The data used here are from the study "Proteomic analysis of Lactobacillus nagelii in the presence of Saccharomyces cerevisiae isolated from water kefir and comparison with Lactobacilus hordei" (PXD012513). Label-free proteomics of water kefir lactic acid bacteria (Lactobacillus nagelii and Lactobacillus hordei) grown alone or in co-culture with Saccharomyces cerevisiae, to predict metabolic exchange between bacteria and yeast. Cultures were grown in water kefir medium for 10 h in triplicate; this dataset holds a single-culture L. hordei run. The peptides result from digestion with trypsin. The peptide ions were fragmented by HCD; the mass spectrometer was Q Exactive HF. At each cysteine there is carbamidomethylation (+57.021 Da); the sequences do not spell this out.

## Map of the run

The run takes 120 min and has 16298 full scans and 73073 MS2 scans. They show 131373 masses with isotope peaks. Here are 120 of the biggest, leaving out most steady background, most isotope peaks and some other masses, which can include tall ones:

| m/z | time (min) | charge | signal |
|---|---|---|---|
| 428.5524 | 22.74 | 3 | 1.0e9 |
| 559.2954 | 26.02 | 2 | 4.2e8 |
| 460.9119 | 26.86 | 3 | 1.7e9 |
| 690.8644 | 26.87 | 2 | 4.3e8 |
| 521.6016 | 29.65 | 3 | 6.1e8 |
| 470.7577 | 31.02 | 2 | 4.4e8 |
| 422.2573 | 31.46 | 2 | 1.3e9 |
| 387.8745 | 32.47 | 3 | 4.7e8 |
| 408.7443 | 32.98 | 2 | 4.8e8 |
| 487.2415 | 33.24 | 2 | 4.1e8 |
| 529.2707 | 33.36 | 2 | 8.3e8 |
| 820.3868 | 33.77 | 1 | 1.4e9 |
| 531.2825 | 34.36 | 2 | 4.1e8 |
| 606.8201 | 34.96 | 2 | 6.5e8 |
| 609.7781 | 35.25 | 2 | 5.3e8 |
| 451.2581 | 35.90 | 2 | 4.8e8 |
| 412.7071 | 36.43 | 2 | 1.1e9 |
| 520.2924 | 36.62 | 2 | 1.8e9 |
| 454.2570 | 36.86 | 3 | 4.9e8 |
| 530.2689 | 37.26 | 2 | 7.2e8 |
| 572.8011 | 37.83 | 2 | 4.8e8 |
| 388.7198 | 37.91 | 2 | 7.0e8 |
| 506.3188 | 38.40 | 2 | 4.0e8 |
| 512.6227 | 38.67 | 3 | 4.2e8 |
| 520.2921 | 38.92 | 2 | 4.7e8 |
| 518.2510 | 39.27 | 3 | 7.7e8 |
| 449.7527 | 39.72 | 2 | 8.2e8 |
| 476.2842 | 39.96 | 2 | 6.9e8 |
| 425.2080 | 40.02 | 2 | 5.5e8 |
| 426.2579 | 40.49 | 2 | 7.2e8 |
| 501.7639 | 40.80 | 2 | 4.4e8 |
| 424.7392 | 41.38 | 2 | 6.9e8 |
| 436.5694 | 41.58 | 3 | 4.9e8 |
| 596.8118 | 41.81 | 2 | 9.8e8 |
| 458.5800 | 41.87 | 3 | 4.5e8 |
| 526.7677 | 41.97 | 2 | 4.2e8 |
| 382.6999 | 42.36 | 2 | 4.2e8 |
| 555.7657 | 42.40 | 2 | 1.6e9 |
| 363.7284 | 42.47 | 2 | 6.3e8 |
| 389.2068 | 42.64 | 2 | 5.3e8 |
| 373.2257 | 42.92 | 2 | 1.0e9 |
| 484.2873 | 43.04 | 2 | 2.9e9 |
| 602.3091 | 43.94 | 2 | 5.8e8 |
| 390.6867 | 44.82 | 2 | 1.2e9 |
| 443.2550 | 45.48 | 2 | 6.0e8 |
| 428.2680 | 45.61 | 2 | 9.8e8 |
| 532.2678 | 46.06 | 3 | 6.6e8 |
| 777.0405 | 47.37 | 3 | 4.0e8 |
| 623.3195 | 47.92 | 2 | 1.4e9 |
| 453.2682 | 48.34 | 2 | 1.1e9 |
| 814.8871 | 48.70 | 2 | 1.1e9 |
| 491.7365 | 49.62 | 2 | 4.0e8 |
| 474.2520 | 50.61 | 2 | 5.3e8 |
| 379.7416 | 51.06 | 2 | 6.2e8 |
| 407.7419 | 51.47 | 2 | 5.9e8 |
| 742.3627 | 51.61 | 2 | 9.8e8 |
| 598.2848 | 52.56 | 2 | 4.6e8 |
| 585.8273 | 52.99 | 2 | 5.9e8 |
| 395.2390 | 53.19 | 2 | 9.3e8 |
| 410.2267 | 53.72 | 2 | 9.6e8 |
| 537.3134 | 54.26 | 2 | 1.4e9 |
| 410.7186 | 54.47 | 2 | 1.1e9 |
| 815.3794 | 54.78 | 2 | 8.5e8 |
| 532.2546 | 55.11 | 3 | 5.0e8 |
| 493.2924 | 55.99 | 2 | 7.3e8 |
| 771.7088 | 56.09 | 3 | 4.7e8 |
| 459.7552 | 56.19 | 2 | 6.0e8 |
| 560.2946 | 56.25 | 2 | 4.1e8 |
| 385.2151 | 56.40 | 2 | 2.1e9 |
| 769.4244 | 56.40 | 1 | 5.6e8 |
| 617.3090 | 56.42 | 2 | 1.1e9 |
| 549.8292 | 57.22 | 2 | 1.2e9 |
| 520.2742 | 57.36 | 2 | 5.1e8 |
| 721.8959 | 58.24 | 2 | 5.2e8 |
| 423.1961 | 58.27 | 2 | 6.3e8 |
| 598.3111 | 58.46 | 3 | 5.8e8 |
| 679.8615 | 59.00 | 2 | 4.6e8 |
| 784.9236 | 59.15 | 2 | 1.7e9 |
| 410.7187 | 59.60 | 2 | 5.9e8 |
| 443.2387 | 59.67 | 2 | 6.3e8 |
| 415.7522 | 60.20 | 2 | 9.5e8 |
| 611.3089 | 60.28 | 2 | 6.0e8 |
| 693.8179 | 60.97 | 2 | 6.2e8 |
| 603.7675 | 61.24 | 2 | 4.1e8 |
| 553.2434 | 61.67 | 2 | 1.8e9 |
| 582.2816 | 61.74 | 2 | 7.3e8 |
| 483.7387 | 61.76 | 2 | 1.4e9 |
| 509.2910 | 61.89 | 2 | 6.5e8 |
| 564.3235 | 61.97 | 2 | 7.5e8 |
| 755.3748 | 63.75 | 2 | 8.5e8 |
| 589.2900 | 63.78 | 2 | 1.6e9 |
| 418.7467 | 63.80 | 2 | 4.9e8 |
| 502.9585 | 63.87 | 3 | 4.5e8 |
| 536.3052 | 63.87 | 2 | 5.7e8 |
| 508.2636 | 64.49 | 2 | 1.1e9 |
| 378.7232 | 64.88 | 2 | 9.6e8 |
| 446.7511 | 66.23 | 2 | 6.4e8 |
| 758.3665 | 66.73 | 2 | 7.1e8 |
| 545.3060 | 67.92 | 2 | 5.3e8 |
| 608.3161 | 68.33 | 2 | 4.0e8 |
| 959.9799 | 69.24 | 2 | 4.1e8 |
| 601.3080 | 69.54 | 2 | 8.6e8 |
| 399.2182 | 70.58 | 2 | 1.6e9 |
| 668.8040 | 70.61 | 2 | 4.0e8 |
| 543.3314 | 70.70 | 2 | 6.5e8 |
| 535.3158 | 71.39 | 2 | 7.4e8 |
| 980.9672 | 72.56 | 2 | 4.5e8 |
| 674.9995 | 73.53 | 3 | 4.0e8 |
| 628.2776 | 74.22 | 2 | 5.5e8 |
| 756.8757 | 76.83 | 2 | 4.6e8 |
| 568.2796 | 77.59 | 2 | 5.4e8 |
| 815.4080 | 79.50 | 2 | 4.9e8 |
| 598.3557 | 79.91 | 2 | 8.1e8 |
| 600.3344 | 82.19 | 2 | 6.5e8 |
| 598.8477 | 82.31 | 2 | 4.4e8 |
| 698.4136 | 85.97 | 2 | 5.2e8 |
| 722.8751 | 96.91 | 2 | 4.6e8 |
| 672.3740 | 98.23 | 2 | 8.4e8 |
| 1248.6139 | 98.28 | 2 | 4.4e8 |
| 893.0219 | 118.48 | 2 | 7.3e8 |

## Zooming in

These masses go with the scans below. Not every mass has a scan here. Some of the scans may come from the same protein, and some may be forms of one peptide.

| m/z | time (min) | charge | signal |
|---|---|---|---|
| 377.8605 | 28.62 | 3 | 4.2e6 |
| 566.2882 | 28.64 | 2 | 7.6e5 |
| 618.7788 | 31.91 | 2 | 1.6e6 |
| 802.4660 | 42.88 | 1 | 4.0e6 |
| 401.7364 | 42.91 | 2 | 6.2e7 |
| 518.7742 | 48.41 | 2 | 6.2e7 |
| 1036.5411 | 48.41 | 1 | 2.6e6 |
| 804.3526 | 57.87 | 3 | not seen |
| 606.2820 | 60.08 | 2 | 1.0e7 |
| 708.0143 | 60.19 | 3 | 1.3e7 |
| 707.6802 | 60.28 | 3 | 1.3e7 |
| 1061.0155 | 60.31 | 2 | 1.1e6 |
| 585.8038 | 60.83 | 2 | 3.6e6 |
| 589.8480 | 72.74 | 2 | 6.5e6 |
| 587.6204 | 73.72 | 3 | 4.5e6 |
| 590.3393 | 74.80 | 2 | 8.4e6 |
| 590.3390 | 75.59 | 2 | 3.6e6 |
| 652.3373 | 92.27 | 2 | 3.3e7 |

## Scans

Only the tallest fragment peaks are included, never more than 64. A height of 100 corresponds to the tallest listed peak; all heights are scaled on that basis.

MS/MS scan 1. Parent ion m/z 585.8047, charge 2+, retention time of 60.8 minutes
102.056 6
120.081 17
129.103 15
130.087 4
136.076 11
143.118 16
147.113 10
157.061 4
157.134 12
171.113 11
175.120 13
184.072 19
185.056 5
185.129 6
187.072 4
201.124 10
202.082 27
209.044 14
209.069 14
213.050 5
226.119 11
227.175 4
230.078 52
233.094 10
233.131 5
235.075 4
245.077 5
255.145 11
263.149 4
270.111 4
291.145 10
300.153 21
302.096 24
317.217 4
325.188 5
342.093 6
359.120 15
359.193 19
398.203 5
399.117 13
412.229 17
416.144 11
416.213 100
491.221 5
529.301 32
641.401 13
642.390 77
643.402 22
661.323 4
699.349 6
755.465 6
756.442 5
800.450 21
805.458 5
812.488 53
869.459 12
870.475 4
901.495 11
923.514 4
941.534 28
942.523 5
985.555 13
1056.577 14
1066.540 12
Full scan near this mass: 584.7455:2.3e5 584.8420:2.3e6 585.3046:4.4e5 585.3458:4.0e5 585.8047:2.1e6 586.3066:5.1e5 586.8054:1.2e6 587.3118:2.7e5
What each peak is:
* 147.113 = y1 +K
* 359.193 = y3 +PD
* 416.213 = y4 +G
* 529.301 = y5 +I
* 642.390 = y6 +L
* 755.465 = y7 +I
* 812.488 = y8 +G
* 941.534 = y9 +E
* 1056.577 = y10 +D
* 230.078 = b2 +ND
* 359.120 = b3 +E
* 416.144 = b4 +G
* 129.103 = y1-18
* 130.087 = y1-17
* 398.203 = y4-18
* 923.514 = y9-18
* 213.050 = b2-17
* 342.093 = b3-17
* 399.117 = b4-17
* 202.082 = a2
* 143.118 = internal-GI-28
* 171.113 = internal-GI
* 187.072 = internal-EG
* 227.175 = internal-IL
* 245.077 = internal-DE
* 270.111 = internal-GPD
* 300.153 = internal-EGI
* 302.096 = internal-DEG
* 102.056 = imm. E
Leading candidate: NDEGILIGPDK
ID confidence: confident, 99%
Protein: Dipeptidase (BSQ49_05655, A0A3S6QNY6, Liquorilactobacillus hordei)

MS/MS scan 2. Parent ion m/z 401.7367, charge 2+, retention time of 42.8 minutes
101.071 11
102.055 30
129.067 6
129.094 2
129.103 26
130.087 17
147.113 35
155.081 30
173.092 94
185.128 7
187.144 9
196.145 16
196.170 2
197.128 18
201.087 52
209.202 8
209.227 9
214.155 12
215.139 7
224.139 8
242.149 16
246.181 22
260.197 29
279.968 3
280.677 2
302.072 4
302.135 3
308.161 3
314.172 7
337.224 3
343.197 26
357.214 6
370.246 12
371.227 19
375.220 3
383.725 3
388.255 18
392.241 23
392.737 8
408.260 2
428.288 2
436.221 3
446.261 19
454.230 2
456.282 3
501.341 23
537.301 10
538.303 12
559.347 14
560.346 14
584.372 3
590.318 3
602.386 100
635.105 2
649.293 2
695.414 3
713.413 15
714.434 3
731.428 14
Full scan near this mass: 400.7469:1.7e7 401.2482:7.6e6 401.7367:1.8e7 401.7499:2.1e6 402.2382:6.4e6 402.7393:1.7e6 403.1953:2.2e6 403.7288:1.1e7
What each peak is:
* 147.113 = y1 +K
* 260.197 = y2 +L
* 388.255 = y3 +Q
* 501.341 = y4 +L
* 602.386 = y5 +T
* 731.428 = y6 +E
* 201.087 = b2 +AE
* 302.135 = b3 +T
* 129.103 = y1-18
* 130.087 = y1-17
* 370.246 = y3-18
* 371.227 = y3-17
* 584.372 = y5-18
* 713.413 = y6-18
* 357.214 = y6-18(2+)
* 173.092 = a2
* 187.144 = internal-TL-28
* 197.128 = internal-TL-18
* 214.155 = internal-LQ-28
* 215.139 = internal-TL
* 242.149 = internal-LQ
* 343.197 = internal-TLQ
* 456.282 = internal-TLQL
* 101.071 = imm. Q
* 102.055 = imm. E
Leading candidate: AETLQLK
ID confidence: confident, 99%
Protein: Peptide ABC transporter permease (BSQ49_01070, A0A3S6QMB8, Liquorilactobacillus hordei)

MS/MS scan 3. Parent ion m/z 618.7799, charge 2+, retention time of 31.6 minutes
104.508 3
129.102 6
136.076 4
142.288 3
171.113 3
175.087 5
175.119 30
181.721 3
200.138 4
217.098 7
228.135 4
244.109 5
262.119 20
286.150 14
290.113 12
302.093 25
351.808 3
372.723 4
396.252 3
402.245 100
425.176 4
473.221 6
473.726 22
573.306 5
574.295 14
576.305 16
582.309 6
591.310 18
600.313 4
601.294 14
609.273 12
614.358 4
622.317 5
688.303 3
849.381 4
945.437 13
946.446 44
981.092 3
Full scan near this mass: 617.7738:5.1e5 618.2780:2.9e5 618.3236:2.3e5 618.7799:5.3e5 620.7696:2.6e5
What each peak is: no ion series assigned
Leading candidate: no peptide assigned

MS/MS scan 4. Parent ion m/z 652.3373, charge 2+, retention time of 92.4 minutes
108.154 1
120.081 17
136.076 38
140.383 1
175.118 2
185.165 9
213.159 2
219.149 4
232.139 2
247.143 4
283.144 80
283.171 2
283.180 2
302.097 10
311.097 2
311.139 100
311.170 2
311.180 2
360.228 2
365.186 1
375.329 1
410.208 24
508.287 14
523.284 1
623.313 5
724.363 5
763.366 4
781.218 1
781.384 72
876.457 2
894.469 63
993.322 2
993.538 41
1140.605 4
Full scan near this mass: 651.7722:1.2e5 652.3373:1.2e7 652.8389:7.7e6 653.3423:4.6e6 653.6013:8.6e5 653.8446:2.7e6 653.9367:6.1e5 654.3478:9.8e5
What each peak is:
* 175.118 = y1 +R
* 232.139 = y2 +G
* 508.287 = y4 +YL
* 623.313 = y5 +D
* 724.363 = y6 +T
* 781.384 = y7 +G
* 894.469 = y8 +L
* 993.538 = y9 +V
* 1140.605 = y10 +F
* 311.139 = b2 +YF
* 410.208 = b3 +V
* 763.366 = y7-18
* 876.457 = y8-18
* 283.144 = a2
* 185.165 = internal-VL-28
* 213.159 = internal-VL
* 219.149 = internal-FV-28
* 247.143 = internal-FV
* 360.228 = internal-FVL
* 120.081 = imm. F
* 136.076 = imm. Y
Leading candidate: YFVLGTDYLGR
ID confidence: confident, 99%
Protein: Peptide ABC transporter permease (BSQ49_01070, A0A3S6QMB8, Liquorilactobacillus hordei)

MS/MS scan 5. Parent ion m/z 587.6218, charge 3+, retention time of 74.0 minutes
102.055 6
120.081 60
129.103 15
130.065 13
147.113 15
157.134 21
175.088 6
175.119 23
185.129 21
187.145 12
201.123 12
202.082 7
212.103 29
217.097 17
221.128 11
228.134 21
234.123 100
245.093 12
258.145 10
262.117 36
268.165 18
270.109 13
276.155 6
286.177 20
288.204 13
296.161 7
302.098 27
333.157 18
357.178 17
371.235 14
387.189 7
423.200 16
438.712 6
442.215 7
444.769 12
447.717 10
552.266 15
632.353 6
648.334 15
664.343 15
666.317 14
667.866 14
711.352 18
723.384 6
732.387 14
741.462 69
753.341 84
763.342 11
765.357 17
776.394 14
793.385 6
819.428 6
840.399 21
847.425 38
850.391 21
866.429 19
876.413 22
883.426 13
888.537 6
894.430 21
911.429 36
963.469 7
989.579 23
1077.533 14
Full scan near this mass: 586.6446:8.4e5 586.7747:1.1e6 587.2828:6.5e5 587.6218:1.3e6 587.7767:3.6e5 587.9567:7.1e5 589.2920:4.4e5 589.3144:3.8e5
What each peak is:
* 147.113 = y1 +K
* 276.155 = y2 +E
* 552.266 = y4 +FE
* 666.317 = y5 +N
* 753.341 = y6 +S
* 866.429 = y7 +I
* 423.200 = b4
* 212.103 = b4(2+)
* 664.343 = b6 +LQ
* 793.385 = b7 +E
* 894.430 = b8 +T
* 447.717 = b8(2+)
* 129.103 = y1-18
* 387.189 = y3-18
* 876.413 = b8-18
* 438.712 = b8-18(2+)
* 1077.533 = b10-17
* 201.123 = a2
* 258.145 = a3
* 102.055 = imm. E
* 120.081 = imm. F
Leading candidate: LDGHLQETISNFEEK as its M+1 isotope
ID confidence: confident, 99%
Protein: Dipeptidase (BSQ49_05655, A0A3S6QNY6, Liquorilactobacillus hordei)

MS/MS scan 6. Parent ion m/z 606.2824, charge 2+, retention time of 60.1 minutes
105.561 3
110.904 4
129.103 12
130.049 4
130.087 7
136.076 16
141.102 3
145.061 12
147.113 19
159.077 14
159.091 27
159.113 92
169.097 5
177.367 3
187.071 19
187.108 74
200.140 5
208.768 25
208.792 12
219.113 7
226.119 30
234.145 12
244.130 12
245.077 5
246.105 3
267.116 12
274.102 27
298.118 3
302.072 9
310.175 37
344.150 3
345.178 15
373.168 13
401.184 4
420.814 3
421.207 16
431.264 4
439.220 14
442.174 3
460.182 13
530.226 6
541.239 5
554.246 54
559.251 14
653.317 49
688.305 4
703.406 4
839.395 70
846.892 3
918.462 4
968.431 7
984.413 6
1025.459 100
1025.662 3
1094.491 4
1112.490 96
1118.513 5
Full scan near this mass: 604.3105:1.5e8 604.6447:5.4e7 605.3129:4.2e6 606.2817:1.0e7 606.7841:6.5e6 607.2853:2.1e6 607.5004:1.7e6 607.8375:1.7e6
What each peak is:
* 147.113 = y1 +K
* 310.175 = y2 +Y
* 439.220 = y3 +E
* 554.246 = y4 +D
* 653.317 = y5 +V
* 839.395 = y6 +W
* 968.431 = y7 +E
* 1025.459 = y8 +G
* 1112.490 = y9 +S
* 187.108 = b2 +VS
* 244.130 = b3 +G
* 373.168 = b4 +E
* 559.251 = b5 +W
* 129.103 = y1-18
* 130.087 = y1-17
* 421.207 = y3-18
* 1094.491 = y9-18
* 169.097 = b2-18
* 226.119 = b3-18
* 541.239 = b5-18
* 159.113 = a2
* 345.178 = a4
* 145.061 = internal-SG
* 159.077 = internal-GE-28
* 187.071 = internal-GE
* 245.077 = internal-DE
* 274.102 = internal-SGE
* 401.184 = internal-WVD
* 460.182 = internal-SGEW
* 530.226 = internal-EWVD
* 136.076 = imm. Y
* 159.091 = imm. W
Leading candidate: VSGEWVDEYK
ID confidence: confident, 99%
Protein: Peptide ABC transporter permease (BSQ49_01070, A0A3S6QMB8, Liquorilactobacillus hordei)

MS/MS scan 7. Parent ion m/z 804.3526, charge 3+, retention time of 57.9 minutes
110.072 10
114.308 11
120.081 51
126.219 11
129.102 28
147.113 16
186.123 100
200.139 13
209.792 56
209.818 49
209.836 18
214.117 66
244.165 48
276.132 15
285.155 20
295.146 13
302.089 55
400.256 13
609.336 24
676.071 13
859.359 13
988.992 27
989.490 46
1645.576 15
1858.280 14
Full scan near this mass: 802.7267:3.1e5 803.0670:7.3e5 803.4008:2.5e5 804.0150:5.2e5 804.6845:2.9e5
What each peak is: no ion series assigned
Leading candidate: none found

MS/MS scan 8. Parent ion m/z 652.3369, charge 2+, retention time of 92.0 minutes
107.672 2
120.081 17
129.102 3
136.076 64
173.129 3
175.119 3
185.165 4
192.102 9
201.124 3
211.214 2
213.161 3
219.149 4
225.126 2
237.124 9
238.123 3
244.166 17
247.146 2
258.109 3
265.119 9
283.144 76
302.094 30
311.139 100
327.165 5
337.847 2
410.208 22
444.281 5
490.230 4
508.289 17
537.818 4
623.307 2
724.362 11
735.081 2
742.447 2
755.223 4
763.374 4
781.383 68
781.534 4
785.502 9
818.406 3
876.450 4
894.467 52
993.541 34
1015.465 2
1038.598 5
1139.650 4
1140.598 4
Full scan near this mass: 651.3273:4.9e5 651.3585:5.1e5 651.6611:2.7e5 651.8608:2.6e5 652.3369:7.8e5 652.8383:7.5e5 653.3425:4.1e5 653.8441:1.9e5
The same precursor as scan 4 and at about the same time. Recurring here: scan 4's y1, y4, y5, y6, y7, y8, y9 and y10.
What each peak is:
* 175.119 = y1 +R
* 508.289 = y4 +YLG
* 623.307 = y5 +D
* 724.362 = y6 +T
* 781.383 = y7 +G
* 894.467 = y8 +L
* 993.541 = y9 +V
* 1140.598 = y10 +F
* 311.139 = b2 +YF
* 410.208 = b3 +V
* 763.374 = y7-18
* 876.450 = y8-18
* 283.144 = a2
* 185.165 = internal-VL-28
* 213.161 = internal-VL
* 219.149 = internal-FV-28
* 247.146 = internal-FV
* 120.081 = imm. F
* 136.076 = imm. Y
Leading candidate: YFVLGTDYLGR
ID confidence: confident, 99%
Protein: Peptide ABC transporter permease (BSQ49_01070, A0A3S6QMB8, Liquorilactobacillus hordei)

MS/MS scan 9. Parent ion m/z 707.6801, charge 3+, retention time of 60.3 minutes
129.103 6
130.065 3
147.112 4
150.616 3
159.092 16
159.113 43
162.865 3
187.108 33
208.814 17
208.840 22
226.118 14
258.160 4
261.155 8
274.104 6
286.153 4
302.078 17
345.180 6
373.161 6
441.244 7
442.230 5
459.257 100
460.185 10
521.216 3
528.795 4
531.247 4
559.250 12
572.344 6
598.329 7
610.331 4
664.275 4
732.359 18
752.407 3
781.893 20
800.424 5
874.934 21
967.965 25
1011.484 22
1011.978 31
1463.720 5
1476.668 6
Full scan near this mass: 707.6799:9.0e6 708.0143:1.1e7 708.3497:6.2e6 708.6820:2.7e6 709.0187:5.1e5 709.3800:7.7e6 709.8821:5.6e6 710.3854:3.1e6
Against scan 6, this peptide measures about 909.47 Da heavier. Shared peaks include scan 6's b2, b5 and y1. Shifted by that mass: that scan's y4 to 1463.720 (y12 here).
What each peak is:
* 147.112 = y1 +K
* 261.155 = y2 +N
* 459.257 = y4 +PT
* 572.344 = y5 +I
* 800.424 = y7 +NN
* 528.795 = y9(2+) +KQ
* 610.331 = y10(2+) +Y
* 1463.720 = y12 +DE
* 732.359 = y12(2+)
* 781.893 = y13(2+) +V
* 874.934 = y14(2+) +W
* 967.965 = y16(2+) +GE
* 1011.484 = y17(2+) +S
* 187.108 = b2 +VS
* 559.250 = b5 +GEW
* 129.103 = y1-18
* 345.180 = y3-17
* 441.244 = y4-18
* 442.230 = y4-17
* 226.118 = b3-18
* 159.113 = a2
* 258.160 = internal-WV-28
* 274.104 = internal-SGE
* 286.153 = internal-WV
* 460.185 = internal-SGEW
* 159.092 = imm. W
* 1011.978 = y17(2+) iso1
Leading candidate: VSGEWVDEYKQNNIPTNK
ID confidence: confident, 99%
Protein: Peptide ABC transporter permease (BSQ49_01070, A0A3S6QMB8, Liquorilactobacillus hordei)

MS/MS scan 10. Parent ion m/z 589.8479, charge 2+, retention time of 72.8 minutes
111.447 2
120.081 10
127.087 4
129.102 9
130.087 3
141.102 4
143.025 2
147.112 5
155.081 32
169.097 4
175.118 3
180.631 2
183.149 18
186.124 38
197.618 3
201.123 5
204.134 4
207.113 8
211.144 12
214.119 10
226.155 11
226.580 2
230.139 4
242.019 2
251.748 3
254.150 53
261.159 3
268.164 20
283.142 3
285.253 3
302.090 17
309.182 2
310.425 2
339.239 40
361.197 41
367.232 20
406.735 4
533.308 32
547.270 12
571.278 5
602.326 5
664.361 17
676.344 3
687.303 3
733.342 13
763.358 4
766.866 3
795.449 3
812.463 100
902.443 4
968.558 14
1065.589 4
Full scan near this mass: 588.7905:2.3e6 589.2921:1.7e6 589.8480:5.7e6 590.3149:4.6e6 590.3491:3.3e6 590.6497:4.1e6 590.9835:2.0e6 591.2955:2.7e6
What each peak is:
* 147.112 = y1 +K
* 204.134 = y2 +G
* 602.326 = y6
* 812.463 = y8 +PI
* 406.735 = y8(2+)
* 968.558 = y10 +GV
* 1065.589 = y11 +P
* 533.308 = y11(2+)
* 211.144 = b2 +IP
* 268.164 = b3 +G
* 367.232 = b4 +V
* 129.102 = y1-18
* 130.087 = y1-17
* 186.124 = y2-18
* 795.449 = y8-17
* 183.149 = a2
* 339.239 = a4
* 254.150 = internal-PGV
Leading candidate: IPGVPINGLNGK
ID confidence: confident, 99%
Protein: Peptide ABC transporter permease (BSQ49_01070, A0A3S6QMB8, Liquorilactobacillus hordei)

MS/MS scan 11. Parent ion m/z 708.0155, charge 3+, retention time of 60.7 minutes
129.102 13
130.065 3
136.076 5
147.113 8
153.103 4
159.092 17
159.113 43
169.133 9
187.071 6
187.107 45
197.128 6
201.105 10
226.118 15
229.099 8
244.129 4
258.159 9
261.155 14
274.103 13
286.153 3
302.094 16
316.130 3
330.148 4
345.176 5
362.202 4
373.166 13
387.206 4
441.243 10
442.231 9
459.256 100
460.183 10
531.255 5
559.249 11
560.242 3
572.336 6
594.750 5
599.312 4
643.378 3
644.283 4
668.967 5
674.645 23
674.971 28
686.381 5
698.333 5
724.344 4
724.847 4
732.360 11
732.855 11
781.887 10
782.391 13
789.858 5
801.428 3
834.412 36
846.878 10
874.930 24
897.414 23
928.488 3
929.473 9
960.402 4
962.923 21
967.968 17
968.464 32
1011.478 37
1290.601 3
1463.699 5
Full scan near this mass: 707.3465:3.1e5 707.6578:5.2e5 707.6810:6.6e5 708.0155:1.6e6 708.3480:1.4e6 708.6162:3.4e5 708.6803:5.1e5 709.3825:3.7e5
What each peak is:
* 147.113 = y1 +K
* 261.155 = y2 +N
* 362.202 = y3 +T
* 459.256 = y4 +P
* 572.336 = y5 +I
* 686.381 = y6 +N
* 928.488 = y8 +QN
* 1463.699 = y12
* 732.360 = y12(2+)
* 781.887 = y13(2+) +V
* 874.930 = y14(2+) +W
* 967.968 = y16(2+) +GE
* 1011.478 = y17(2+) +S
* 187.107 = b2 +VS
* 244.129 = b3 +G
* 373.166 = b4 +E
* 559.249 = b5 +W
* 129.102 = y1-18
* 345.176 = y3-17
* 441.243 = y4-18
* 442.231 = y4-17
* 226.118 = b3-18
* 159.113 = a2
* 531.255 = a5
* 187.071 = internal-GE
* 258.159 = internal-WV-28
* 274.103 = internal-SGE
* 286.153 = internal-WV
* 316.130 = internal-EW
* 460.183 = internal-SGEW
* 136.076 = imm. Y
* 159.092 = imm. W
* 732.855 = y12(2+) iso1
* 782.391 = y13(2+) iso1
* 968.464 = y16(2+) iso1
Leading candidate: VSGEWVDEYKQNNIPTNK as its M+1 isotope
ID confidence: confident, 99%
Protein: Peptide ABC transporter permease (BSQ49_01070, A0A3S6QMB8, Liquorilactobacillus hordei)

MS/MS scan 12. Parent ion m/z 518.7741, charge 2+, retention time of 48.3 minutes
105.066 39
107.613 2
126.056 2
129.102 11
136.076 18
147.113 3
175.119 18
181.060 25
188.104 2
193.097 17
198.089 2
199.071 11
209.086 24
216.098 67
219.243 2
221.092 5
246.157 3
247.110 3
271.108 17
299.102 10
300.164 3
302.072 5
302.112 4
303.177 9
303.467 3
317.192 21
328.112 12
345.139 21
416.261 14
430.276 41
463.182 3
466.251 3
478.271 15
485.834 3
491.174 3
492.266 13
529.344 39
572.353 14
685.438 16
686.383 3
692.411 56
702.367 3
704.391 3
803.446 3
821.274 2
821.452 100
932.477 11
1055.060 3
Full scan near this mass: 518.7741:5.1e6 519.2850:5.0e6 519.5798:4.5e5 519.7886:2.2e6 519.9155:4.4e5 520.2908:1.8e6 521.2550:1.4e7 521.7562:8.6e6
What each peak is:
* 175.119 = y1 +R
* 246.157 = y2 +A
* 317.192 = y3 +A
* 430.276 = y4 +L
* 529.344 = y5 +V
* 692.411 = y6 +Y
* 821.452 = y7 +E
* 216.098 = b2 +SQ
* 345.139 = b3 +E
* 300.164 = y3-17
* 803.446 = y7-18
* 932.477 = y8-17
* 466.251 = y8-18(2+)
* 198.089 = b2-18
* 199.071 = b2-17
* 328.112 = b3-17
* 491.174 = b4-17
* 188.104 = a2
* 136.076 = imm. Y
Leading candidate: SQEYVLAAR
ID confidence: confident, 99%
Protein: Peptide ABC transporter permease (BSQ49_01070, A0A3S6QMB8, Liquorilactobacillus hordei)

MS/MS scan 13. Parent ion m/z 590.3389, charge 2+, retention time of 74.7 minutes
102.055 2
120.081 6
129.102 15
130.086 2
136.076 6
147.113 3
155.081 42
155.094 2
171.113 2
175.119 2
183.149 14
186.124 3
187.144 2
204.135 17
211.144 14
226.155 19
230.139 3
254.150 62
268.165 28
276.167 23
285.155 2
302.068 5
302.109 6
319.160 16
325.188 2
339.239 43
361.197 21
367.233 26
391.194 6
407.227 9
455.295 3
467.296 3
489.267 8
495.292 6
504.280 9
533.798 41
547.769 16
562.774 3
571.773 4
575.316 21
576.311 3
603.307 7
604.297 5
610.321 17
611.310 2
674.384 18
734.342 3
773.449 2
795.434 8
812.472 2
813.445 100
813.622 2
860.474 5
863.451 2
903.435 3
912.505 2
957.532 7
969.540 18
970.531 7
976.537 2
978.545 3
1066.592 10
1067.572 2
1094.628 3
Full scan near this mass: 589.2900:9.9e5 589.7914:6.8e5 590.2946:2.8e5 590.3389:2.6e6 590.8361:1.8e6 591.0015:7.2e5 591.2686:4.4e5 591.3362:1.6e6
Compared with scan 10, this peptide measures about 0.98 Da heavier. The peaks in common include that scan's b2, b3, b4, y1 and y2. Shifted by that mass, divided by the ion's charge: scan 10's y6 to 603.307, y8 to 813.445, y8(2+) to 407.227, y10 to 969.540, y11 to 1066.592.
What each peak is:
* 147.113 = y1 +K
* 204.135 = y2 +G
* 319.160 = y3 +N(+0.98)
* 489.267 = y5 +GL
* 603.307 = y6 +N
* 813.445 = y8 +PI
* 407.227 = y8(2+)
* 912.505 = y9 +V
* 969.540 = y10 +G
* 1066.592 = y11 +P
* 533.798 = y11(2+)
* 211.144 = b2 +IP
* 268.165 = b3 +G
* 367.233 = b4 +V
* 976.537 = b10
* 129.102 = y1-18
* 130.086 = y1-17
* 186.124 = y2-18
* 674.384 = b7-17
* 183.149 = a2
* 339.239 = a4
* 155.081 = internal-PG
* 171.113 = internal-GL
* 254.150 = internal-PGV
* 285.155 = internal-ING
* 325.188 = internal-PIN
* 495.292 = internal-PINGL
* 610.321 = internal-PINGLN(+0.98)
Leading candidate: IPGVPINGLN(+0.98)GK
ID confidence: confident, 99%
Protein: Peptide ABC transporter permease (BSQ49_01070, A0A3S6QMB8, Liquorilactobacillus hordei)

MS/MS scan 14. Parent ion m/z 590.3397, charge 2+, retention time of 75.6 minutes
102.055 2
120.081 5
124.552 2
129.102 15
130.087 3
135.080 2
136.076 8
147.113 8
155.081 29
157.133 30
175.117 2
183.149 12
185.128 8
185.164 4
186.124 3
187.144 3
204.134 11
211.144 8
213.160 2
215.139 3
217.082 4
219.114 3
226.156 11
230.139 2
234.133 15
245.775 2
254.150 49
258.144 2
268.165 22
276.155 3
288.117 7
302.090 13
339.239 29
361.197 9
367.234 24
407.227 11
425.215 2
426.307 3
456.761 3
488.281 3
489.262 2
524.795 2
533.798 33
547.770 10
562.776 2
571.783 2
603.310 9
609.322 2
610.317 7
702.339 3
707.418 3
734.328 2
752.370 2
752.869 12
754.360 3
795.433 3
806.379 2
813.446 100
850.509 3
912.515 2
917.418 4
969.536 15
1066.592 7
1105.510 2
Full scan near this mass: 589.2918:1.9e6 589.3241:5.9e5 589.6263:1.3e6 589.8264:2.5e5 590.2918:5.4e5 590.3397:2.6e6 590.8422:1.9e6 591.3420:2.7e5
Same precursor as scan 13. A modification may sit on another residue here, which would move the fragments between the two sites. Shared peaks include scan 13's y2, y6, y8, y8(2+), y9, y10, y11 and y11(2+).
What each peak is:
* 147.113 = y1 +K
* 204.134 = y2 +G
* 488.281 = y5 +GLN
* 603.310 = y6 +N(+0.98)
* 813.446 = y8 +PI
* 407.227 = y8(2+)
* 912.515 = y9 +V
* 456.761 = y9(2+)
* 969.536 = y10 +G
* 1066.592 = y11 +P
* 533.798 = y11(2+)
* 211.144 = b2 +IP
* 268.165 = b3 +G
* 367.234 = b4 +V
* 129.102 = y1-18
* 130.087 = y1-17
* 186.124 = y2-18
* 183.149 = a2
* 339.239 = a4
* 155.081 = internal-PG
* 254.150 = internal-PGV
* 610.317 = internal-PIN(+0.98)GLN
Leading candidate: IPGVPIN(+0.98)GLNGK
ID confidence: possible, 55%
Close rivals: IPGVPINGLN(+0.98)GK [possible, 40%]
Localization is not certain.
Protein: Peptide ABC transporter permease (BSQ49_01070, A0A3S6QMB8, Liquorilactobacillus hordei)

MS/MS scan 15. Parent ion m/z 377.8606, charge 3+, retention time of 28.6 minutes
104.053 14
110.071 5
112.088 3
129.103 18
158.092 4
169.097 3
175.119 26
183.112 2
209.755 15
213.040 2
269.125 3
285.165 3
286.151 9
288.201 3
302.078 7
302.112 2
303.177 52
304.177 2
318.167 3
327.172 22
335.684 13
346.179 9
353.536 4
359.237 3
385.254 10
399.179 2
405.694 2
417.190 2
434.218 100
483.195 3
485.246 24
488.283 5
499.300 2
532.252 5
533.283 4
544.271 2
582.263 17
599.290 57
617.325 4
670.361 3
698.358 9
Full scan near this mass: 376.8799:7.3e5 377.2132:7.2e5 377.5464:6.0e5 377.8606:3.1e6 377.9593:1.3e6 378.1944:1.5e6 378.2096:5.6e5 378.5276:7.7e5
What each peak is:
* 175.119 = y1 +R
* 303.177 = y2 +Q
* 434.218 = y3 +M
* 533.283 = y4 +V
* 485.246 = b5
* 599.290 = b6 +N
* 698.358 = b7 +V
* 158.092 = y1-17
* 285.165 = y2-18
* 286.151 = y2-17
* 417.190 = y3-17
* 582.263 = b6-17
* 670.361 = a7
* 104.053 = imm. M
* 112.088 = imm. R-17
Leading candidate: GGRVDNVMQR
ID confidence: confident, 99%
Protein: Peptide ABC transporter permease (BSQ49_01070, A0A3S6QMB8, Liquorilactobacillus hordei)

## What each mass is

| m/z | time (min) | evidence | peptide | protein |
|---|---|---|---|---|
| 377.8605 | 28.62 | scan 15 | GGRVDNVMQR | Peptide ABC transporter permease (A0A3S6QMB8) |
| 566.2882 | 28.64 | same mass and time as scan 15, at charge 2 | GGRVDNVMQR | Peptide ABC transporter permease (A0A3S6QMB8) |
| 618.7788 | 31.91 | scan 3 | unknown | - |
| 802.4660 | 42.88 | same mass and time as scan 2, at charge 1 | AETLQLK | Peptide ABC transporter permease (A0A3S6QMB8) |
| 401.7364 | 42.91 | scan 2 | AETLQLK | Peptide ABC transporter permease (A0A3S6QMB8) |
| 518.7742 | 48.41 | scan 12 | SQEYVLAAR | Peptide ABC transporter permease (A0A3S6QMB8) |
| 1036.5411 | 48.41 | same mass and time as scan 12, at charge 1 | SQEYVLAAR | Peptide ABC transporter permease (A0A3S6QMB8) |
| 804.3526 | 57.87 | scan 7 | unknown | - |
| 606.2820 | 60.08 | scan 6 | VSGEWVDEYK | Peptide ABC transporter permease (A0A3S6QMB8) |
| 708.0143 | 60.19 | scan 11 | VSGEWVDEYKQNNIPTNK as its M+1 isotope | Peptide ABC transporter permease (A0A3S6QMB8) |
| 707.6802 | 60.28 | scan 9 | VSGEWVDEYKQNNIPTNK | Peptide ABC transporter permease (A0A3S6QMB8) |
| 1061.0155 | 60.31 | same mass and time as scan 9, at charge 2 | VSGEWVDEYKQNNIPTNK | Peptide ABC transporter permease (A0A3S6QMB8) |
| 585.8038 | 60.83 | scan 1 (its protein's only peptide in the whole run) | NDEGILIGPDK | Dipeptidase (A0A3S6QNY6) (rests on one peptide) |
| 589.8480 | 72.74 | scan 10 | IPGVPINGLNGK | Peptide ABC transporter permease (A0A3S6QMB8) |
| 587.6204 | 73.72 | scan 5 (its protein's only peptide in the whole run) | LDGHLQETISNFEEK as its M+1 isotope | Dipeptidase (A0A3S6QNY6) (rests on one peptide) |
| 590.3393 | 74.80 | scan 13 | IPGVPINGLN(+0.98)GK | Peptide ABC transporter permease (A0A3S6QMB8) |
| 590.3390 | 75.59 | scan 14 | IPGVPIN(+0.98)GLNGK (site uncertain) | Peptide ABC transporter permease (A0A3S6QMB8) |
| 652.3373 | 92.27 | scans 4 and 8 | YFVLGTDYLGR | Peptide ABC transporter permease (A0A3S6QMB8) |

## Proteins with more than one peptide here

- Scans 1 and 5: 2 peptides of Dipeptidase (BSQ49_05655, A0A3S6QNY6, Liquorilactobacillus hordei). These scans cover residues 169-183 and 201-211 of its 211 residues.
- Scans 2, 4, 6, 8, 9, 10, 11, 12, 13, 14 and 15: 7 peptides of Peptide ABC transporter permease (BSQ49_01070, A0A3S6QMB8, Liquorilactobacillus hordei). These scans cover residues 87-98, 101-129, 168-177 and 223-238 of its 341 residues.